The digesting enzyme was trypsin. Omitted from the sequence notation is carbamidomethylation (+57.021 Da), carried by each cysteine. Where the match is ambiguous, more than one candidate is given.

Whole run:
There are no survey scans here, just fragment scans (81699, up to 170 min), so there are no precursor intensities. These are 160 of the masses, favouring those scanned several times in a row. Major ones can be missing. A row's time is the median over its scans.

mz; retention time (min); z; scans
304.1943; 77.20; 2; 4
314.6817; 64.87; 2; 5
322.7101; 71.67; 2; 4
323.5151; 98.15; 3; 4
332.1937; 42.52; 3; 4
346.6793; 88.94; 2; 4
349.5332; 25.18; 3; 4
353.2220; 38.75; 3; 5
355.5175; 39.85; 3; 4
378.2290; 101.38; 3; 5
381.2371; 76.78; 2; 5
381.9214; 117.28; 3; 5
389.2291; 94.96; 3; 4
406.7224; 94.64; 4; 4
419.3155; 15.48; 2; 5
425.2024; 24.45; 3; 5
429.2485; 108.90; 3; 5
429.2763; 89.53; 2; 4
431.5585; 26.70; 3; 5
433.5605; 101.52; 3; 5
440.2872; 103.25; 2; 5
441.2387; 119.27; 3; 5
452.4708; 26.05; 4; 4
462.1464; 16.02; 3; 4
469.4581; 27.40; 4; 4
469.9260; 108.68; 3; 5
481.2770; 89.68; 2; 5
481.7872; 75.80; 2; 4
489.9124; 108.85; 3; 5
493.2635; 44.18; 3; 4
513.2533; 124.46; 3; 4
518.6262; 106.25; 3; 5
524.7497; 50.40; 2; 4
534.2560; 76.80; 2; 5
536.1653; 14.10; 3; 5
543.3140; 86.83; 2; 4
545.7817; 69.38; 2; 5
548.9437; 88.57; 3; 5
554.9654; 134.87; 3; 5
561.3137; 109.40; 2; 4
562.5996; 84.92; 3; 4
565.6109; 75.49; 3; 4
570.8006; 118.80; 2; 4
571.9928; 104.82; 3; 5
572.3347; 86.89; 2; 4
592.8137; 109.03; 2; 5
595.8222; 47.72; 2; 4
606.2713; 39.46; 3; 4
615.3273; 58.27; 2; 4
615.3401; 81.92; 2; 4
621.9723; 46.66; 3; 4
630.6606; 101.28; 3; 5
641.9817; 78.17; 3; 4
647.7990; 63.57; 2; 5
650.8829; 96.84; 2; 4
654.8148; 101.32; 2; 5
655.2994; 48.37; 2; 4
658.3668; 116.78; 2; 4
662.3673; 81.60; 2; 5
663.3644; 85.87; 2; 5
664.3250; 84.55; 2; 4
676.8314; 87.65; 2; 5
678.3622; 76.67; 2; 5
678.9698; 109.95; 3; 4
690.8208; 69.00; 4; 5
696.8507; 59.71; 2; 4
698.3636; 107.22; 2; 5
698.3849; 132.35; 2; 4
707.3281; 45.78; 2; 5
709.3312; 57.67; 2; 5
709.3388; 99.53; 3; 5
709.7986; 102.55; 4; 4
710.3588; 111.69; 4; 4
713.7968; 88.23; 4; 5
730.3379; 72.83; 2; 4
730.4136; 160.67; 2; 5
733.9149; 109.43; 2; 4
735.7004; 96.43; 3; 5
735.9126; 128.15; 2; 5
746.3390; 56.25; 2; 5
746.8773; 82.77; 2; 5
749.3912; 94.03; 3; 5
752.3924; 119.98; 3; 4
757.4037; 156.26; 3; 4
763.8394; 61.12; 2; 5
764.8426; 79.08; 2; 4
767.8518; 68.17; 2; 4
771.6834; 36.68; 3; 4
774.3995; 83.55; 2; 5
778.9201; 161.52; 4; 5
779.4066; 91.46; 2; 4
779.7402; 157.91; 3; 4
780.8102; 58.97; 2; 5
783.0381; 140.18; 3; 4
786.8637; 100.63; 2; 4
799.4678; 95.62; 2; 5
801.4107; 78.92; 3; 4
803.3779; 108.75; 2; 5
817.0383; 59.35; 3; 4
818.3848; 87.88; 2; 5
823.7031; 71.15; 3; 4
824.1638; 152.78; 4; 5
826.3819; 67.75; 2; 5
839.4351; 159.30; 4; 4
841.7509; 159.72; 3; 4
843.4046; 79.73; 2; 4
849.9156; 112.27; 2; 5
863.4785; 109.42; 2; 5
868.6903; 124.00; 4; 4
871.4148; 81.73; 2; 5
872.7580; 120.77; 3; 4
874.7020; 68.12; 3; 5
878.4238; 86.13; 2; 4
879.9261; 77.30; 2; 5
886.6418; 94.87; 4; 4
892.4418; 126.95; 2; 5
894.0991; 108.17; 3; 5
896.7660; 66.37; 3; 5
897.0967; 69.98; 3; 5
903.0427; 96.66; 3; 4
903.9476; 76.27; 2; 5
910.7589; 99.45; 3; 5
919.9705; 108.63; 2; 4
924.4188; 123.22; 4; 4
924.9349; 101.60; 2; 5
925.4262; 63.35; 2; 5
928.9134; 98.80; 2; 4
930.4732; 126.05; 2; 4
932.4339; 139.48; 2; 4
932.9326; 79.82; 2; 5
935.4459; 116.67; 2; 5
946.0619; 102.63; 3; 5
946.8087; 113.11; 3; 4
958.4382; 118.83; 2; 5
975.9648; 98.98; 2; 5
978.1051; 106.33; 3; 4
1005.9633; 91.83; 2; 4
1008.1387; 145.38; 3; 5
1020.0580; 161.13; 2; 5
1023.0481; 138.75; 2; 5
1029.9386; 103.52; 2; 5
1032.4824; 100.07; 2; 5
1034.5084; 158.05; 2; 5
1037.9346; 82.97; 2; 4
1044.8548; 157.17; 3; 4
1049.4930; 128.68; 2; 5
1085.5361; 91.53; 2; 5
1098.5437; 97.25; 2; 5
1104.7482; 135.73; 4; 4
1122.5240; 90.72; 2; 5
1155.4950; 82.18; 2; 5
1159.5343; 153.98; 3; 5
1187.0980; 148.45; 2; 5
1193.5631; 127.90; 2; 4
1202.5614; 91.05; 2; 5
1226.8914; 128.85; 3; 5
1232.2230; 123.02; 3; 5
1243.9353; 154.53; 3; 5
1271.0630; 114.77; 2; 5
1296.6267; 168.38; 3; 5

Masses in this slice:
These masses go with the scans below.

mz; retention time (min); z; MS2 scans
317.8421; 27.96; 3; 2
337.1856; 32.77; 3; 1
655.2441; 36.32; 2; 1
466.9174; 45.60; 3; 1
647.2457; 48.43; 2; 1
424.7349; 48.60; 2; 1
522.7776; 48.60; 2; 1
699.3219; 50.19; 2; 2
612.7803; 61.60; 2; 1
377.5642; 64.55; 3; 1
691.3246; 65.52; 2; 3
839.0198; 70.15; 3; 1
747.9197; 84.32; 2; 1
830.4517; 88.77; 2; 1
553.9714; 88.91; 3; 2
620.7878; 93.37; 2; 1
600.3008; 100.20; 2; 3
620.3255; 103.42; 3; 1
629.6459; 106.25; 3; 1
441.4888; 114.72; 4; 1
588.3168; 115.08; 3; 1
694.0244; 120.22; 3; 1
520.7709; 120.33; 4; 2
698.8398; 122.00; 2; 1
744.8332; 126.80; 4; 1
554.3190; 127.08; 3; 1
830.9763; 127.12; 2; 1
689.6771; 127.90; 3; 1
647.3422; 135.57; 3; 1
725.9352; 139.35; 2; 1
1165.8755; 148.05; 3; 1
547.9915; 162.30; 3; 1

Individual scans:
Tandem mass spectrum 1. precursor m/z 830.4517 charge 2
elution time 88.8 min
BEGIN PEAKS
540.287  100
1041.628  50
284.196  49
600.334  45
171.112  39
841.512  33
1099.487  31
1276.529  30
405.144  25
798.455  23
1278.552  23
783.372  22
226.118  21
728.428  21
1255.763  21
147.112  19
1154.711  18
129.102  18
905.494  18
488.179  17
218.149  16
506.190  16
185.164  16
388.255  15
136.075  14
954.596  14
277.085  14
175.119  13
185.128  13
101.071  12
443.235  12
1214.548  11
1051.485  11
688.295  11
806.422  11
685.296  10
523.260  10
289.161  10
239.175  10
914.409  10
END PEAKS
Fragment assignments: y1 (147.112), y2 (218.149), y4 (388.255), y6 (600.334), y7 (728.428), y8 (841.512), y9 (954.596), y10 (1041.628), y11 (1154.711), y12 (1255.763), b2 (277.085), b3 (405.144), b4 (506.190), y1-H2O (129.102), b4-H2O (488.179), b6-H2O (688.295), prec-CH4SO^2+ (798.455), Imm-Q (101.071)
Putative IDs:
1) M[+15.9949]EQTLSIIKPDAVAK: 0.99

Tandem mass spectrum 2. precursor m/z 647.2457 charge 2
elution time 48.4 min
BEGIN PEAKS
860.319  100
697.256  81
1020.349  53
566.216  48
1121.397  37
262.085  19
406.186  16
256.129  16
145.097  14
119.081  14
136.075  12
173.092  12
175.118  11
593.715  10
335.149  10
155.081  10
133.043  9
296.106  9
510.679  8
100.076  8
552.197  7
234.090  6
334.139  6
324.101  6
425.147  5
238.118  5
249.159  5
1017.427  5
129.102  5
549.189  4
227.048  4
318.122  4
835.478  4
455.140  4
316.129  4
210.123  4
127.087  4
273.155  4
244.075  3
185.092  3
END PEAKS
Fragment assignments: y1 (175.118), y2 (335.149), y3 (406.186), y4 (566.216), y5 (697.256), y6 (860.319), y7 (1020.349), y7^2+ (510.679), y8 (1121.397), b2 (173.092), y2-NH3 (318.122), y4-NH3 (549.189), y8-H2O^2+ (552.197), b2-H2O (155.081), b3-H2O (256.129), a2 (145.097), internal TC-CO (234.090), internal TC-H2O (244.075), internal TC (262.085), internal CY-CO (296.106), internal CY (324.101), internal TCY (425.147), internal CYM (455.140), Imm-C(cam) (133.043), Imm-Y (136.075)
Putative IDs:
1) ATTCYMCACR: 0.99

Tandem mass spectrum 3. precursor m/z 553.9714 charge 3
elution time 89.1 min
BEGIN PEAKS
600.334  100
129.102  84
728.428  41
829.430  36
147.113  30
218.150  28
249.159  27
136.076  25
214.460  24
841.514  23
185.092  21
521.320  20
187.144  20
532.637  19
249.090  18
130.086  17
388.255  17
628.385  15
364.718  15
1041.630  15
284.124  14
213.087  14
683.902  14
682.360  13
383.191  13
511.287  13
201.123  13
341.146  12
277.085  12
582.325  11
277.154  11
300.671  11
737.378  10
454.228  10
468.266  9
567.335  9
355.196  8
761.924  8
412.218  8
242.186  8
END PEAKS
Same neutral mass as scan 1, at another charge and at about the same time. Shared peaks include that scan's b2, y1, y2, y4, y6, y7, y8 and y10.
Fragment assignments: y1 (147.113), y2 (218.150), y4 (388.255), y6 (600.334), y6^2+ (300.671), y7 (728.428), y7^2+ (364.718), y8 (841.514), y10 (1041.630), y10^2+ (521.320), y12^2+ (628.385), b2 (277.085), y1-H2O (129.102), y1-NH3 (130.086), y2-NH3 (201.123), y6-H2O (582.325), y13-NH3^2+ (683.902), b2-CH4SO (213.087), b3-CH4SO (341.146), a2 (249.090), prec-CH4SO^3+ (532.637), internal IK (242.186), internal PDA (284.124), internal PDAV (383.191), internal KPDA (412.218), internal PDAVA (454.228)
Putative IDs:
1) M[+15.9949]EQTLSIIKPDAVAK: 0.99

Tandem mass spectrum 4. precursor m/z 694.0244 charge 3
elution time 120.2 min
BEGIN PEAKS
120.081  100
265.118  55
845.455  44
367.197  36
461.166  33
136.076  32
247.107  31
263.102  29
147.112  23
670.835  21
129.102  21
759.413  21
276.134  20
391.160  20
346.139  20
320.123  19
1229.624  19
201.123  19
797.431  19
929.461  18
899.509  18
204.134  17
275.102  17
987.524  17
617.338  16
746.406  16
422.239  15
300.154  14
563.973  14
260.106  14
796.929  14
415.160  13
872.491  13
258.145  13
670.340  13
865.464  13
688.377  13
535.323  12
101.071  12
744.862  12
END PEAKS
Fragment assignments: y1 (147.112), y3 (422.239), y4 (535.323), y8 (899.509), y14^2+ (746.406), y15^2+ (796.929), y16^2+ (845.455), y19^3+ (670.340), b3 (276.134), b4 (391.160), y1-H2O (129.102), y2-NH3 (258.145), a2 (101.071), internal ADL (300.154), internal GFD (320.123), Imm-F (120.081), y15^2+ 13C (797.431)
Putative IDs:
1) AGFDPTGADLHVGHAVLFQK: 0.90

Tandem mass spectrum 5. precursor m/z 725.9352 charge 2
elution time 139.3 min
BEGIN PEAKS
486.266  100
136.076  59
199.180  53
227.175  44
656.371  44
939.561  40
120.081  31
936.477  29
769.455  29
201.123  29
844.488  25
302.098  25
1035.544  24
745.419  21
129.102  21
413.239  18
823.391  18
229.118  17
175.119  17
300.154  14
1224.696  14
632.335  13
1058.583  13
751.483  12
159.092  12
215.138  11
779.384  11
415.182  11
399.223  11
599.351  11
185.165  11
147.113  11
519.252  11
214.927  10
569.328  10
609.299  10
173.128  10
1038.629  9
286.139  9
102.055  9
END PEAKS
Fragment assignments: y1 (147.113), y5 (486.266), y6 (599.351), y7 (656.371), y8 (769.455), y10 (939.561), b4 (399.223), b6 (569.328), y1-H2O (129.102), a2 (185.165), internal DIG (286.139), internal LAD (300.154), internal LADI (413.239)
Putative IDs:
1) VLADIGLLGLPNAGK: 0.99

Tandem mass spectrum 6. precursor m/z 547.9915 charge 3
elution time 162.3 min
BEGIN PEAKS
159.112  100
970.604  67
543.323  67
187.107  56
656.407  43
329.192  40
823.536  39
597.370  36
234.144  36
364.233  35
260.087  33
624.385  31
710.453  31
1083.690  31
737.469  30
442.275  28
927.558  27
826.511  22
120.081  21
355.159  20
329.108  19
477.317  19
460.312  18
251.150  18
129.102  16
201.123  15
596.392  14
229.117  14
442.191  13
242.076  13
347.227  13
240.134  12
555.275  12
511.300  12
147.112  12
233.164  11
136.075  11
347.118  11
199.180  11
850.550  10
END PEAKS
Fragment assignments: y1 (147.112), y2 (234.144), y3 (347.227), y4 (460.312), y5 (597.370), y6 (710.453), y7 (823.536), y8 (970.604), y9 (1083.690), b2 (187.107), y1-H2O (129.102), a2 (159.112), internal SL (201.123), internal SDG-H2O (242.076), internal LH (251.150), internal SDG (260.087), internal SDGS (347.118), internal LLH (364.233), internal LLHL (477.317), internal FLLH (511.300), Imm-F (120.081)
Putative IDs:
1) VSDGSLLFLLHLISK: 0.99

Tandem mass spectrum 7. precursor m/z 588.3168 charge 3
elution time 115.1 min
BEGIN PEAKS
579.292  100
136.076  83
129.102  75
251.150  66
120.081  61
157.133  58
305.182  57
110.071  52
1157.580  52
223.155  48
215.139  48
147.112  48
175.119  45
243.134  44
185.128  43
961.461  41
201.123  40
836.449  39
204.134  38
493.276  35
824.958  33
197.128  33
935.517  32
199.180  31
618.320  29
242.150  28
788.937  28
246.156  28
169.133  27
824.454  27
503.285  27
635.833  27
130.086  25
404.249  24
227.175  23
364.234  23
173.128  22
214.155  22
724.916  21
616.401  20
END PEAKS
Fragment assignments: none
Putative IDs: no confident match

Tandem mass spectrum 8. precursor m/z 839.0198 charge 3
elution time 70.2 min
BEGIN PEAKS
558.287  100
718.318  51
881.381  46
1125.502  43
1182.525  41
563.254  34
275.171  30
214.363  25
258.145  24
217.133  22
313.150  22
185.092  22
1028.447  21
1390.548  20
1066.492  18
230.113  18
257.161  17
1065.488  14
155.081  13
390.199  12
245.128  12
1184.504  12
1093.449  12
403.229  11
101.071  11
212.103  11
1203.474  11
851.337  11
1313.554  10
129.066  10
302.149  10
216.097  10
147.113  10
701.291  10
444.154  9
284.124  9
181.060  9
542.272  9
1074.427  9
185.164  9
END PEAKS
Fragment assignments: y1 (147.113), y2 (275.171), y3 (390.199), y5 (558.287), y6 (718.318), y7 (881.381), y8 (1028.447), y9 (1125.502), y9^2+ (563.254), y10 (1182.525), y11 (1313.554), b12 (1074.427), b15 (1390.548), y2-H2O (257.161), y2-NH3 (258.145), y6-NH3 (701.291), internal GP (155.081), internal ASA-H2O (212.103), internal PF-CO (217.133), internal ASA (230.113), internal PF (245.128), internal PAD (284.124), internal GPF (302.149), internal CPAD (444.154), Imm-Q (101.071)
Putative IDs:
1) GSTTSGCGHASAQMGPFYCPADQK: 0.90

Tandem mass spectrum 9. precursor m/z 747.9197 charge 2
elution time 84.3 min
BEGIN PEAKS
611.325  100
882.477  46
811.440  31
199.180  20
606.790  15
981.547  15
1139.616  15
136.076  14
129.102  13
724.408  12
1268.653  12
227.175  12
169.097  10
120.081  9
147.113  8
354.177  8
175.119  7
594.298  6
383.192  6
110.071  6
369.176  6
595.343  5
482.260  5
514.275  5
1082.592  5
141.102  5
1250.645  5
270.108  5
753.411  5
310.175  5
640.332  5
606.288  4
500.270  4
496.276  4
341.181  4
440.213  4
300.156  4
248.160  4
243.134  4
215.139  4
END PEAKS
Fragment assignments: y1 (175.119), y5 (514.275), y6 (611.325), y11 (1082.592), y12 (1139.616), y13 (1268.653), b2 (227.175), y6-NH3 (594.298), y13-H2O (1250.645), b5-H2O (496.276), a2 (199.180), internal TI (215.139), internal IE (243.134), internal IEG (300.156)
Putative IDs:
1) LIEGTIASVPPQGGR: 0.90

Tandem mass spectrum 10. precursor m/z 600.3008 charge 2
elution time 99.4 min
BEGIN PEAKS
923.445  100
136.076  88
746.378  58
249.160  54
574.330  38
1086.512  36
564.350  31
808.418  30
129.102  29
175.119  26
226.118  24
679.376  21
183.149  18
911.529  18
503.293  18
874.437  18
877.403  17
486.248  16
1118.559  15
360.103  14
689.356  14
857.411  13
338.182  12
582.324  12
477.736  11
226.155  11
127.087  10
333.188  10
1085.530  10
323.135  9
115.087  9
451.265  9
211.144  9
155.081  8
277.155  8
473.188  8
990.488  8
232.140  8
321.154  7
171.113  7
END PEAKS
Fragment assignments: y1 (175.119), y2 (338.182), y3 (451.265), y4 (564.350), y5 (679.376), y6 (808.418), y7 (923.445), y8 (1086.512), b2 (277.155), y2-NH3 (321.154), a2 (249.160), internal DED (360.103), internal DEDL (473.188), Imm-Y (136.076)
Putative IDs:
1) LYDEDLIYR: 0.99

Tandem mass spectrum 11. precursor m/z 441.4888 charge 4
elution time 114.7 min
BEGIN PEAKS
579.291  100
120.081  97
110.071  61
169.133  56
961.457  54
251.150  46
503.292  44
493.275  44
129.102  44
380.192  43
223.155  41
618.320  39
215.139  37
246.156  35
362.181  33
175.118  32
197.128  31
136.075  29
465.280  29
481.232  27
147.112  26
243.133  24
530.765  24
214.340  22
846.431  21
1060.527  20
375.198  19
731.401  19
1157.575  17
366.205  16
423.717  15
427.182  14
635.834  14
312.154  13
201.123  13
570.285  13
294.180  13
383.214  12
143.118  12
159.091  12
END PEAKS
Fragment assignments: none
Putative IDs: unknown

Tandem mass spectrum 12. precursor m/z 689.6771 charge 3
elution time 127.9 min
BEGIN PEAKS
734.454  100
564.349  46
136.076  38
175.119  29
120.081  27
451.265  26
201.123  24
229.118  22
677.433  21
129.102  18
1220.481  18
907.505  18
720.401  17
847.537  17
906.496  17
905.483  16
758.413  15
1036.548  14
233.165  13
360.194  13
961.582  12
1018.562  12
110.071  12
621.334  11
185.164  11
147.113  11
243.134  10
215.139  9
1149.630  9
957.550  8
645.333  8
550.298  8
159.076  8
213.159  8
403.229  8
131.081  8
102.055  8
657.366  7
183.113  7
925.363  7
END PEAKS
Fragment assignments: y1 (175.119), y3 (451.265), y4 (564.349), y5 (677.433), y6 (734.454), y7 (847.537), y8 (961.582), b2 (159.076), b12 (1220.481), b10-H2O (925.363), a2 (131.081), Imm-E (102.055), Imm-H (110.071), Imm-Y (136.076)
Putative IDs:
1) ASEAGEHSSSYNLGLLYLR: 0.90

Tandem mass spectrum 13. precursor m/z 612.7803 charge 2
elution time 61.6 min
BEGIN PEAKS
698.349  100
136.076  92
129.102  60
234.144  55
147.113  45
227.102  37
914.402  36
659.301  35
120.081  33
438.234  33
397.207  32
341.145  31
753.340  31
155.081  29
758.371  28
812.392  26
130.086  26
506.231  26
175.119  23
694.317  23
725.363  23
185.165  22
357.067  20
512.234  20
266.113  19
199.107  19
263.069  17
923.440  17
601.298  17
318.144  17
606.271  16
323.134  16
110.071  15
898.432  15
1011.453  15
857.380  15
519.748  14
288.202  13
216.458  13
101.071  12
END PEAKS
Fragment assignments: y1 (147.113), y2 (234.144), y4 (438.234), y5 (601.298), y6 (698.349), y7 (812.392), y9^2+ (519.748), y1-H2O (129.102), y1-NH3 (130.086), b3-H2O (266.113), internal GP (155.081), internal PE-CO (199.107), internal PE (227.102), internal PYG (318.144), internal PEN-H2O (323.134), internal PEN (341.145), Imm-F (120.081), Imm-Y (136.076)
Putative IDs:
1) EGPENPYGFSK: 0.99

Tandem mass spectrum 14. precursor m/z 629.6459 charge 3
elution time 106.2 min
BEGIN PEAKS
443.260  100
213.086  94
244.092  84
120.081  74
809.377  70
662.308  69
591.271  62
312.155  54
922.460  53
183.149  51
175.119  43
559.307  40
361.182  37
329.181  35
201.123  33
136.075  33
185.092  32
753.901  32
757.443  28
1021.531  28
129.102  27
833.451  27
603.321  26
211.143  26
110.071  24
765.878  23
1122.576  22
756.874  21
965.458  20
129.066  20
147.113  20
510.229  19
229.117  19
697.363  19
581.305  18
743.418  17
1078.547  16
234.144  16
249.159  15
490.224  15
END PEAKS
Fragment assignments: y1 (175.119), y3 (361.182), y4 (490.224), y5 (591.271), y6 (662.308), y7 (809.377), y8 (922.460), y9 (1021.531), y10 (1122.576), y14^2+ (765.878), b2 (129.066), b3 (244.092), b10 (965.458), b11 (1078.547), y14-H2O^2+ (756.874), internal TV (201.123), internal DI (229.117), Imm-H (110.071), Imm-F (120.081)
Putative IDs:
1) AGDIVGDHTVLFATEGER: 0.99

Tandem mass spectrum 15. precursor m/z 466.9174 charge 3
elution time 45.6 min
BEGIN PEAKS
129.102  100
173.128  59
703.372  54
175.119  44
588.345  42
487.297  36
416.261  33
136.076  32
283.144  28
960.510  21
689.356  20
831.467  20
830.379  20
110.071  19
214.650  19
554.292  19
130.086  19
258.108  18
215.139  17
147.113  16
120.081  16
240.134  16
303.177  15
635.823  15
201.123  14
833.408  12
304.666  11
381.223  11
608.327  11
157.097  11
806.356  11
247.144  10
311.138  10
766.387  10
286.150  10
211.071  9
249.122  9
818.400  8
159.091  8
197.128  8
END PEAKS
Fragment assignments: y1 (175.119), y2 (303.177), y3 (416.261), y4 (487.297), y5 (588.345), y6 (703.372), y7 (831.467), y8 (960.510), y9^2+ (554.292), y10^2+ (635.823), y2-NH3 (286.150), internal YF-CO (283.144), internal YF (311.138), Imm-F (120.081), Imm-Y (136.076)
Putative IDs:
1) KYFEKDTALQR: 0.99

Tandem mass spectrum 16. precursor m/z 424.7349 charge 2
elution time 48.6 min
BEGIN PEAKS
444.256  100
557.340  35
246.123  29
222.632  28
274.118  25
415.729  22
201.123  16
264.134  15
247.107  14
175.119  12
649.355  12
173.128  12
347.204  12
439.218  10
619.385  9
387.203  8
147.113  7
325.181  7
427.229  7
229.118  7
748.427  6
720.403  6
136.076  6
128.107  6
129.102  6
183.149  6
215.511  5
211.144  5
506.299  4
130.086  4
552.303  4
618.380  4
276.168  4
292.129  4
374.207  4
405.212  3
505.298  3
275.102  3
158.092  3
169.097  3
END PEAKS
Fragment assignments: y1 (175.119), y2 (276.168), y3 (347.204), y4 (444.256), y4^2+ (222.632), y5 (557.340), y6 (720.403), b2 (292.129), b3 (405.212), y1-NH3 (158.092), y4-NH3 (427.229), b2-H2O (274.118), b2-NH3 (275.102), b3-H2O (387.203), a2 (264.134), prec-H2O^2+ (415.729), internal PA (169.097), internal LP-CO (183.149), internal LP (211.144), internal YLP (374.207), Imm-Y (136.076)
Putative IDs:
1) QYLPATR: 0.99

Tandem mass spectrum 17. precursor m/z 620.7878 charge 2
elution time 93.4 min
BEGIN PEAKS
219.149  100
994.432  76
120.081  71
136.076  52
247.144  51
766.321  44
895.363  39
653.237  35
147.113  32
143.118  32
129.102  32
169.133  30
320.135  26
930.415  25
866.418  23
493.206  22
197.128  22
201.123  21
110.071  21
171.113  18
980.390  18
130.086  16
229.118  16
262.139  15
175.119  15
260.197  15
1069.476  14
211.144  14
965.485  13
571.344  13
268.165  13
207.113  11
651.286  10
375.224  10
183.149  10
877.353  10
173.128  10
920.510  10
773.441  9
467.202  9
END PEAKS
Fragment assignments: none
Putative IDs: no confident match

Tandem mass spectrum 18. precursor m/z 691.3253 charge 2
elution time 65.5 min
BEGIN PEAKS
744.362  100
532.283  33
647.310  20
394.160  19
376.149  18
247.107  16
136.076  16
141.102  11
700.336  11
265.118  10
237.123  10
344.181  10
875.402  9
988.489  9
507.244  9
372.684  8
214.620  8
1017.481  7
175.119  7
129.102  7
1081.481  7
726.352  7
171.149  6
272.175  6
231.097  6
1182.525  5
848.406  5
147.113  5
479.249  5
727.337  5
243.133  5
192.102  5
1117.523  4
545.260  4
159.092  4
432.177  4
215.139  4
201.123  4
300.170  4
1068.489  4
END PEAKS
Fragment assignments: y1 (175.119), y5 (532.283), y6 (647.310), y7 (744.362), y7^2+ (372.684), y8 (875.402), y9 (988.489), y10 (1117.523), b2 (265.118), b3 (394.160), b4 (507.244), y7-H2O (726.352), y7-NH3 (727.337), b2-H2O (247.107), b3-H2O (376.149), a2 (237.123), a4 (479.249), internal EL-CO (215.139), internal TE (231.097), internal EL (243.133), internal TEL (344.181), Imm-Y (136.076)
Putative IDs:
1) YTELMPDGTAQR: 0.99

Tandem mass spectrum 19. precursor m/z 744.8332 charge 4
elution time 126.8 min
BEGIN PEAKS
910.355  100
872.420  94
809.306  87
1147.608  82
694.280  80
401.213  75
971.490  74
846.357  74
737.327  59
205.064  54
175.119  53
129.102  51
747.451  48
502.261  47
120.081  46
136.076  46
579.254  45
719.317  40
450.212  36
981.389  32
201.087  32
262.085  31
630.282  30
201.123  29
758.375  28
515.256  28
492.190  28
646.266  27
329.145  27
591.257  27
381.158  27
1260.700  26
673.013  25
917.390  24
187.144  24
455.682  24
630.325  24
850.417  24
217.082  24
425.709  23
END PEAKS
Fragment assignments: none
Putative IDs: no peptide assigned

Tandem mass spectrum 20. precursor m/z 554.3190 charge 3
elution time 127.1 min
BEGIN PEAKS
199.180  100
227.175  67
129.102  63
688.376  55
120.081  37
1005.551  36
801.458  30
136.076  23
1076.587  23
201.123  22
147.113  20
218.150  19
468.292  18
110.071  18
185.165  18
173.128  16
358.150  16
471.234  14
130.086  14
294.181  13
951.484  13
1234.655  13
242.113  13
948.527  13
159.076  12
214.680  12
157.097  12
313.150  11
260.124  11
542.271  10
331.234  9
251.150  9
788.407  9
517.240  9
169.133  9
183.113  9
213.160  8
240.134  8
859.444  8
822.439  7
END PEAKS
Fragment assignments: y1 (147.113), y2 (218.150), y3 (331.234), y4 (468.292), y6 (688.376), y7 (801.458), y8 (948.527), y9 (1005.551), y10 (1076.587), y12 (1234.655), b2 (227.175), y1-H2O (129.102), y1-NH3 (130.086), y2-NH3 (201.123), a2 (199.180), internal TG (159.076), internal LV-CO (185.165), internal LV (213.160), internal TGT-H2O (242.113), internal HL (251.150), internal TGT (260.124), internal GYH (358.150), internal IGYH (471.234), Imm-H (110.071), Imm-F (120.081), Imm-Y (136.076)
Putative IDs:
1) ILVTGTAGFIGYHLAK: 0.99

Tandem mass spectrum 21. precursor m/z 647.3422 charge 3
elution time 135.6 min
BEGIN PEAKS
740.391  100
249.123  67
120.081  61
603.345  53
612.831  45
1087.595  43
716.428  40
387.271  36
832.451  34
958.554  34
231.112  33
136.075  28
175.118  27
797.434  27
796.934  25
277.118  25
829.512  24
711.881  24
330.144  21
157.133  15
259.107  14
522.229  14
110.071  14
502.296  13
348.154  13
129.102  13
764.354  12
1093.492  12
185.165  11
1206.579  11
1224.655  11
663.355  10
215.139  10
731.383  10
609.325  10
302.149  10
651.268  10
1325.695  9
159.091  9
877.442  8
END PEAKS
Fragment assignments: y1 (175.118), y3 (387.271), y4 (502.296), y5 (603.345), y6 (716.428), y7 (829.512), y8 (958.554), y9 (1087.595), y10 (1224.655), y10^2+ (612.831), y11 (1325.695), y11^2+ (663.355), y12^2+ (711.881), y13^2+ (740.391), y14^2+ (796.934), y15^2+ (832.451), b2 (277.118), b3 (348.154), y13-H2O^2+ (731.383), b2-H2O (259.107), b3-H2O (330.144), b10-H2O (1093.492), b11-H2O (1206.579), a2 (249.123), internal IT (215.139), Imm-H (110.071), Imm-F (120.081), y14^2+ 13C (797.434)
Putative IDs:
1) EFALGPTHEEIITDLVR: 0.99

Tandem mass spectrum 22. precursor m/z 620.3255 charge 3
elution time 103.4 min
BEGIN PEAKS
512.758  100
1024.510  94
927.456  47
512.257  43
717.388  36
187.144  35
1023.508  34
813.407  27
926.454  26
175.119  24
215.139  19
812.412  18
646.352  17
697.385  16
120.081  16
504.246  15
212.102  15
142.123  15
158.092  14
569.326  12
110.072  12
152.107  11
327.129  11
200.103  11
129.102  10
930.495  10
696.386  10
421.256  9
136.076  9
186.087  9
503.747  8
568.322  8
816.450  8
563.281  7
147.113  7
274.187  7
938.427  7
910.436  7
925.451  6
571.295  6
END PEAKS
Fragment assignments: y1 (175.119), y5 (646.352), y6 (717.388), y7 (816.450), y8 (930.495), b2 (200.103), b10 (927.456), y1-NH3 (158.092)
Putative IDs:
1) AQASGQLAAENVATQLER picked at isotope +2: 0.90

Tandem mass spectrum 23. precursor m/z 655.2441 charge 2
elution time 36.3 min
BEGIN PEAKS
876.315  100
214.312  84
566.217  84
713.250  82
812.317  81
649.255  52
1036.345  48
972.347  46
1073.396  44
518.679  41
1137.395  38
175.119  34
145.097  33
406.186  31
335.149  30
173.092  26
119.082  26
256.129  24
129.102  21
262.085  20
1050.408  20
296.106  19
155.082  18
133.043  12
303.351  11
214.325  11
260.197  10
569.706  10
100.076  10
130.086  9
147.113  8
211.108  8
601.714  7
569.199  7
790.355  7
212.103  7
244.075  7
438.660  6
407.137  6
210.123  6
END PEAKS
Relative to scan 2, the neutral mass is about 16.00 Da heavier. Shared peaks include scan 2's b2, y1, y2, y3 and y4. Shifted by that mass, divided by the ion's charge: scan 2's y5 to 713.250, y6 to 876.315, y7 to 1036.345, y7^2+ to 518.679, y8 to 1137.395.
Fragment assignments: y1 (175.119), y2 (335.149), y3 (406.186), y4 (566.217), y5 (713.250), y6 (876.315), y6^2+ (438.660), y7 (1036.345), y7^2+ (518.679), y8 (1137.395), y8^2+ (569.199), b2 (173.092), y5-CH4SO (649.255), y6-CH4SO (812.317), y7-CH4SO (972.347), y8-CH4SO (1073.396), b2-H2O (155.082), b3-H2O (256.129), a2 (145.097), internal TC-H2O (244.075), internal TC (262.085), Imm-C(cam) (133.043), y8^2+ 13C (569.706)
Putative IDs:
1) ATTCYM[+15.9949]CACR: 0.99

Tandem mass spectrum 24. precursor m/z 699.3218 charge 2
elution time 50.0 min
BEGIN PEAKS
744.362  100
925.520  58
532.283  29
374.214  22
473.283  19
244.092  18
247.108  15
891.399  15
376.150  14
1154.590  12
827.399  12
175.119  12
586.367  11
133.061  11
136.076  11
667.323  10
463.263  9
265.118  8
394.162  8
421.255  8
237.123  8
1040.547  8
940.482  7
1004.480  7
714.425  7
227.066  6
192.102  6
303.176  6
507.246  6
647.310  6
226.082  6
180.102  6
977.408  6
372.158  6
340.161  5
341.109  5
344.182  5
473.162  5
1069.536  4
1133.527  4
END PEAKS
Relative to scan 18, this peptide measures about 15.99 Da heavier. Shared peaks include that scan's b2, b3, b4, y1, y5, y6 and y7. Shifted by that mass: that scan's y8 to 891.399, y9 to 1004.480, y10 to 1133.527.
Fragment assignments: y1 (175.119), y2 (303.176), y3 (374.214), y5 (532.283), y6 (647.310), y7 (744.362), y8 (891.399), y9 (1004.480), y10 (1133.527), b2 (265.118), b3 (394.162), b4 (507.246), y8-CH4SO (827.399), y9-CH4SO (940.482), b2-H2O (247.108), b3-H2O (376.150), a2 (237.123), prec-CH4SO^2+ (667.323), internal TEL (344.182), Imm-Y (136.076)
Putative IDs:
1) YTELM[+15.9949]PDGTAQR: 0.99

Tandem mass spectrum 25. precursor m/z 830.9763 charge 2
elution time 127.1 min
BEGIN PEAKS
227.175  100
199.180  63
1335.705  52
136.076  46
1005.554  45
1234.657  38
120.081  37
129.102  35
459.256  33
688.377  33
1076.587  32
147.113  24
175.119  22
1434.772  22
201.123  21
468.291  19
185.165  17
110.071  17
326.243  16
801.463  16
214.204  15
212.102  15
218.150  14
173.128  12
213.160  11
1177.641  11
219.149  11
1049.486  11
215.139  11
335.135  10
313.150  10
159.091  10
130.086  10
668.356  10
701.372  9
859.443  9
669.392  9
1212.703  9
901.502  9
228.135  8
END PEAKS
The same neutral mass as scan 20, at another charge and at about the same time. Recurring here: scan 20's y1, y2, y4, y6, y7, y9, y10 and y12.
Fragment assignments: y1 (147.113), y2 (218.150), y4 (468.291), y6 (688.377), y7 (801.463), y9 (1005.554), y10 (1076.587), y11 (1177.641), y12 (1234.657), y13 (1335.705), y13^2+ (668.356), y14 (1434.772), b2 (227.175), b3 (326.243), y1-H2O (129.102), y1-NH3 (130.086), y2-NH3 (201.123), a2 (199.180), internal LV-CO (185.165), internal LV (213.160), Imm-H (110.071), Imm-F (120.081), Imm-Y (136.076)
Putative IDs:
1) ILVTGTAGFIGYHLAK: 0.99

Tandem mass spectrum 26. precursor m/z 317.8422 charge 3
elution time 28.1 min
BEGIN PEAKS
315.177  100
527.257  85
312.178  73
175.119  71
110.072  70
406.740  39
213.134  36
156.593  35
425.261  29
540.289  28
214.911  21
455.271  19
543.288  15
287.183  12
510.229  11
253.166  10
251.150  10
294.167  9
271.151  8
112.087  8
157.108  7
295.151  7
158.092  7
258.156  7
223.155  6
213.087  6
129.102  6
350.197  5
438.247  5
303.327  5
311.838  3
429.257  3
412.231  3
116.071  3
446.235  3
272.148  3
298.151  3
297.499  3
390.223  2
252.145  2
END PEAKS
Fragment assignments: y1 (175.119), y2 (312.178), y2^2+ (156.593), y3 (425.261), y3^2+ (213.134), y4 (540.289), b2 (258.156), b3 (315.177), b3^2+ (158.092), b4 (412.231), b5 (527.257), y1-H2O (157.108), y2-H2O (294.167), y2-NH3 (295.151), b3-NH3 (298.151), b5-NH3 (510.229), a3 (287.183), prec-H2O^3+ (311.838), internal PD (213.087), internal LH-CO (223.155), internal LH (251.150), Imm-H (110.072), Imm-R-NH3 (112.087)
Putative IDs:
1) RTGPDLHR: 0.99

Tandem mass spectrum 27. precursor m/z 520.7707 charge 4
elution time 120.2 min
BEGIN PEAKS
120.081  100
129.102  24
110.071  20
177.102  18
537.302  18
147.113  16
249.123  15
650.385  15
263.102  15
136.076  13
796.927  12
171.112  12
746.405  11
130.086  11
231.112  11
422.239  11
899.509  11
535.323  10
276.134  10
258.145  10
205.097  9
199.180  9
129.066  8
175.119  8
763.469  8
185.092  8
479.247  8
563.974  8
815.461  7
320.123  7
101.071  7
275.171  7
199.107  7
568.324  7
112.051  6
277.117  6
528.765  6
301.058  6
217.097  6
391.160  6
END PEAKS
Same neutral mass as scan 4, in a different charge state and at about the same time. The peaks in common include scan 4's b3, b4, y1, y3, y4, y8, y14^2+ and y15^2+.
Fragment assignments: y1 (147.113), y2 (275.171), y3 (422.239), y4 (535.323), y8 (899.509), y10^2+ (568.324), y14^2+ (746.405), y15^2+ (796.927), y16^3+ (563.974), b2 (129.066), b3 (276.134), b4 (391.160), y1-H2O (129.102), y1-NH3 (130.086), y2-NH3 (258.145), a2 (101.071), internal AV (171.112), internal GF-CO (177.102), internal PT (199.107), internal GF (205.097), internal FD (263.102), internal GFD (320.123), Imm-H (110.071), Imm-F (120.081)
Putative IDs:
1) AGFDPTGADLHVGHAVLFQK: 0.99

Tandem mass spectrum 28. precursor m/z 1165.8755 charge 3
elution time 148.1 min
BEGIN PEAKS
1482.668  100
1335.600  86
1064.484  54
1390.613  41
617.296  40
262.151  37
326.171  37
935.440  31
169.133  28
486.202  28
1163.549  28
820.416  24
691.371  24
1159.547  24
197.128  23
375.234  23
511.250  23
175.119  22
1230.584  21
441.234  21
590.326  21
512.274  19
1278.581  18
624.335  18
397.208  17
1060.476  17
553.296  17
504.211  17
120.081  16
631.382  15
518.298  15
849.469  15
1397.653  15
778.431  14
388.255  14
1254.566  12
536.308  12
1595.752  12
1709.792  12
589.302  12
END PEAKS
Fragment assignments: y1 (175.119), y2 (262.151), y3 (375.234), y5 (590.326), y6 (691.371), y7 (820.416), y8 (935.440), y9 (1064.484), y10 (1163.549), y11 (1278.581), y12 (1335.600), y13 (1482.668), y14 (1595.752), y15 (1709.792), b6 (617.296), b10 (1060.476), b11 (1159.547), b12 (1230.584), b13 (1390.613), b6-CH4SO (553.296), a6 (589.302), internal PV-CO (169.133), internal PV (197.128), internal PVE (326.171), internal PVEA (397.208), internal CPVE (486.202), internal PVEAN (511.250), internal PVEANI (624.335), Imm-F (120.081)
Putative IDs:
1) IEGGLM[+15.9949]PSCVVACPVEANIFGDVEDETSQISR: 0.95

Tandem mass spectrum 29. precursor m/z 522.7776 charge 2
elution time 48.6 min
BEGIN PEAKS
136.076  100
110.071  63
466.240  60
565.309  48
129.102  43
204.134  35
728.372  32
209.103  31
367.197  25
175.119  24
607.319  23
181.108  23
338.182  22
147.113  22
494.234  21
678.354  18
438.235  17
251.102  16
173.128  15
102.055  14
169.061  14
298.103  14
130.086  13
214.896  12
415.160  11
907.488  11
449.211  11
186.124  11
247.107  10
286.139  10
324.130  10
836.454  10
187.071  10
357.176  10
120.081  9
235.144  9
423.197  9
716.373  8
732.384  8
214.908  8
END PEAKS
Fragment assignments: y1 (147.113), y2 (204.134), y3 (367.197), y4 (438.235), y8 (836.454), y9 (907.488), b2 (209.103), b3 (324.130), b4 (423.197), b5 (494.234), b6 (607.319), b7 (678.354), y1-H2O (129.102), y1-NH3 (130.086), y2-H2O (186.124), a2 (181.108), a5 (466.240), internal AD (187.071), internal ADV (286.139), internal ADVA (357.176), Imm-H (110.071), Imm-Y (136.076)
Putative IDs:
1) HADVAIAYGK: 0.99

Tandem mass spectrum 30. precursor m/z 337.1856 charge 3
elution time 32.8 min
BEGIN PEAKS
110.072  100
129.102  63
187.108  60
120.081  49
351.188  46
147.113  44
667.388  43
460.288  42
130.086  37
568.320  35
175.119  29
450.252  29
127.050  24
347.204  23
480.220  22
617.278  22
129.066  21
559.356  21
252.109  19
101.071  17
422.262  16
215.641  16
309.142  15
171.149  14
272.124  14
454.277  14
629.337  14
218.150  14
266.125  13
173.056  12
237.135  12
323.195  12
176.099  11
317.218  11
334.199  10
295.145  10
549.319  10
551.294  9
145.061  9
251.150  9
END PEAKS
Fragment assignments: y1 (147.113), y6 (568.320), y7 (667.388), y7^2+ (334.199), y1-H2O (129.102), y1-NH3 (130.086), y2-NH3 (187.108), y6-NH3 (551.294), a1 (101.071), internal HAG (266.125), Imm-H (110.072)
Putative IDs:
1) QDVVHAGVGK: 0.55
2) something else: 0.45

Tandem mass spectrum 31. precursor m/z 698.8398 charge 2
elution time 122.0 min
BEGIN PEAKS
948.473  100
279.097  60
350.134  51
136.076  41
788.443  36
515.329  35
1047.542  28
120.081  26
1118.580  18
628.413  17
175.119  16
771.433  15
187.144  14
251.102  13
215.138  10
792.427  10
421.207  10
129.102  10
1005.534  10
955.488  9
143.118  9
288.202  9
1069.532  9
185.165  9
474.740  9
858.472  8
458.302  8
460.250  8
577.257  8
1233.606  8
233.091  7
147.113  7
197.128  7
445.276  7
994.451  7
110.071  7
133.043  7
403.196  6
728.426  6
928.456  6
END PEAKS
Fragment assignments: y1 (175.119), y2 (288.202), y5 (515.329), y6 (628.413), y7 (788.443), y8 (948.473), y8^2+ (474.740), y9 (1047.542), y10 (1118.580), y11 (1233.606), b2 (279.097), b3 (350.134), a2 (251.102), Imm-C(cam) (133.043), Imm-Y (136.076)
Putative IDs:
1) YDAVCCLGAVIR: 0.99

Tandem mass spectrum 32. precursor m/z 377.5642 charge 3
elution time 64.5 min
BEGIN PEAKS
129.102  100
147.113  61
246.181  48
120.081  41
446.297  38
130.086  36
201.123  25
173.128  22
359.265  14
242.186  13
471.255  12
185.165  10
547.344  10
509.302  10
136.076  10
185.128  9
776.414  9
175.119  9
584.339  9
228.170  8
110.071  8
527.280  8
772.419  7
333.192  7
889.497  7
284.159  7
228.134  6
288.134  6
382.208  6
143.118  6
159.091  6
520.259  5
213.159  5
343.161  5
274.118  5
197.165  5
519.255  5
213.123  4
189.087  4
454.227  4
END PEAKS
Fragment assignments: y1 (147.113), y2 (246.181), y3^2+ (173.128), y4 (446.297), y5 (547.344), y7 (776.414), y8 (889.497), y9^2+ (509.302), b2 (242.186), b5 (584.339), y1-H2O (129.102), y1-NH3 (130.086), y2-H2O (228.170), b5-NH3^2+ (284.159), internal TV (201.123), internal LN (228.134), internal LND (343.161), internal KLND (471.255)
Putative IDs:
1) IKLNDTTVVK: 0.99

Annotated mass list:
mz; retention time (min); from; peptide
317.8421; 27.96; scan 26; RTGPDLHR
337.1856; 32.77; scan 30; QDVVHAGVGK (uncertain)
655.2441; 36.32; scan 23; ATTCYM[+15.9949]CACR
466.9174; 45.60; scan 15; KYFEKDTALQR
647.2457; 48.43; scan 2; ATTCYMCACR
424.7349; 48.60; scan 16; QYLPATR
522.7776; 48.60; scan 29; HADVAIAYGK
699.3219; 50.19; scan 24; YTELM[+15.9949]PDGTAQR
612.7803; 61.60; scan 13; EGPENPYGFSK
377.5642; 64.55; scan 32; IKLNDTTVVK
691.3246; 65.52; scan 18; YTELMPDGTAQR
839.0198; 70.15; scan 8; GSTTSGCGHASAQMGPFYCPADQK
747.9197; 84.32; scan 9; LIEGTIASVPPQGGR
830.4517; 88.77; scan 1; M[+15.9949]EQTLSIIKPDAVAK
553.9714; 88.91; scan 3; M[+15.9949]EQTLSIIKPDAVAK
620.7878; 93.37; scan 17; no label
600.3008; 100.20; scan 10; LYDEDLIYR
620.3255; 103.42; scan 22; AQASGQLAAENVATQLER picked at isotope +2
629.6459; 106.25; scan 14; AGDIVGDHTVLFATEGER
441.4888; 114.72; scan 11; no label
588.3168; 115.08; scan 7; no label
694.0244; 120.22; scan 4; AGFDPTGADLHVGHAVLFQK
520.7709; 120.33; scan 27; AGFDPTGADLHVGHAVLFQK
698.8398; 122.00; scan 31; YDAVCCLGAVIR
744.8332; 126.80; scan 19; no label
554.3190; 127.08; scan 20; ILVTGTAGFIGYHLAK
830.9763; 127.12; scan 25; ILVTGTAGFIGYHLAK
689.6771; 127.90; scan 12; ASEAGEHSSSYNLGLLYLR
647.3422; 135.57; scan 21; EFALGPTHEEIITDLVR
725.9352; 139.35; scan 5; VLADIGLLGLPNAGK
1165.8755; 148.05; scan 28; IEGGLM[+15.9949]PSCVVACPVEANIFGDVEDETSQISR
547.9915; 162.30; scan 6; VSDGSLLFLLHLISK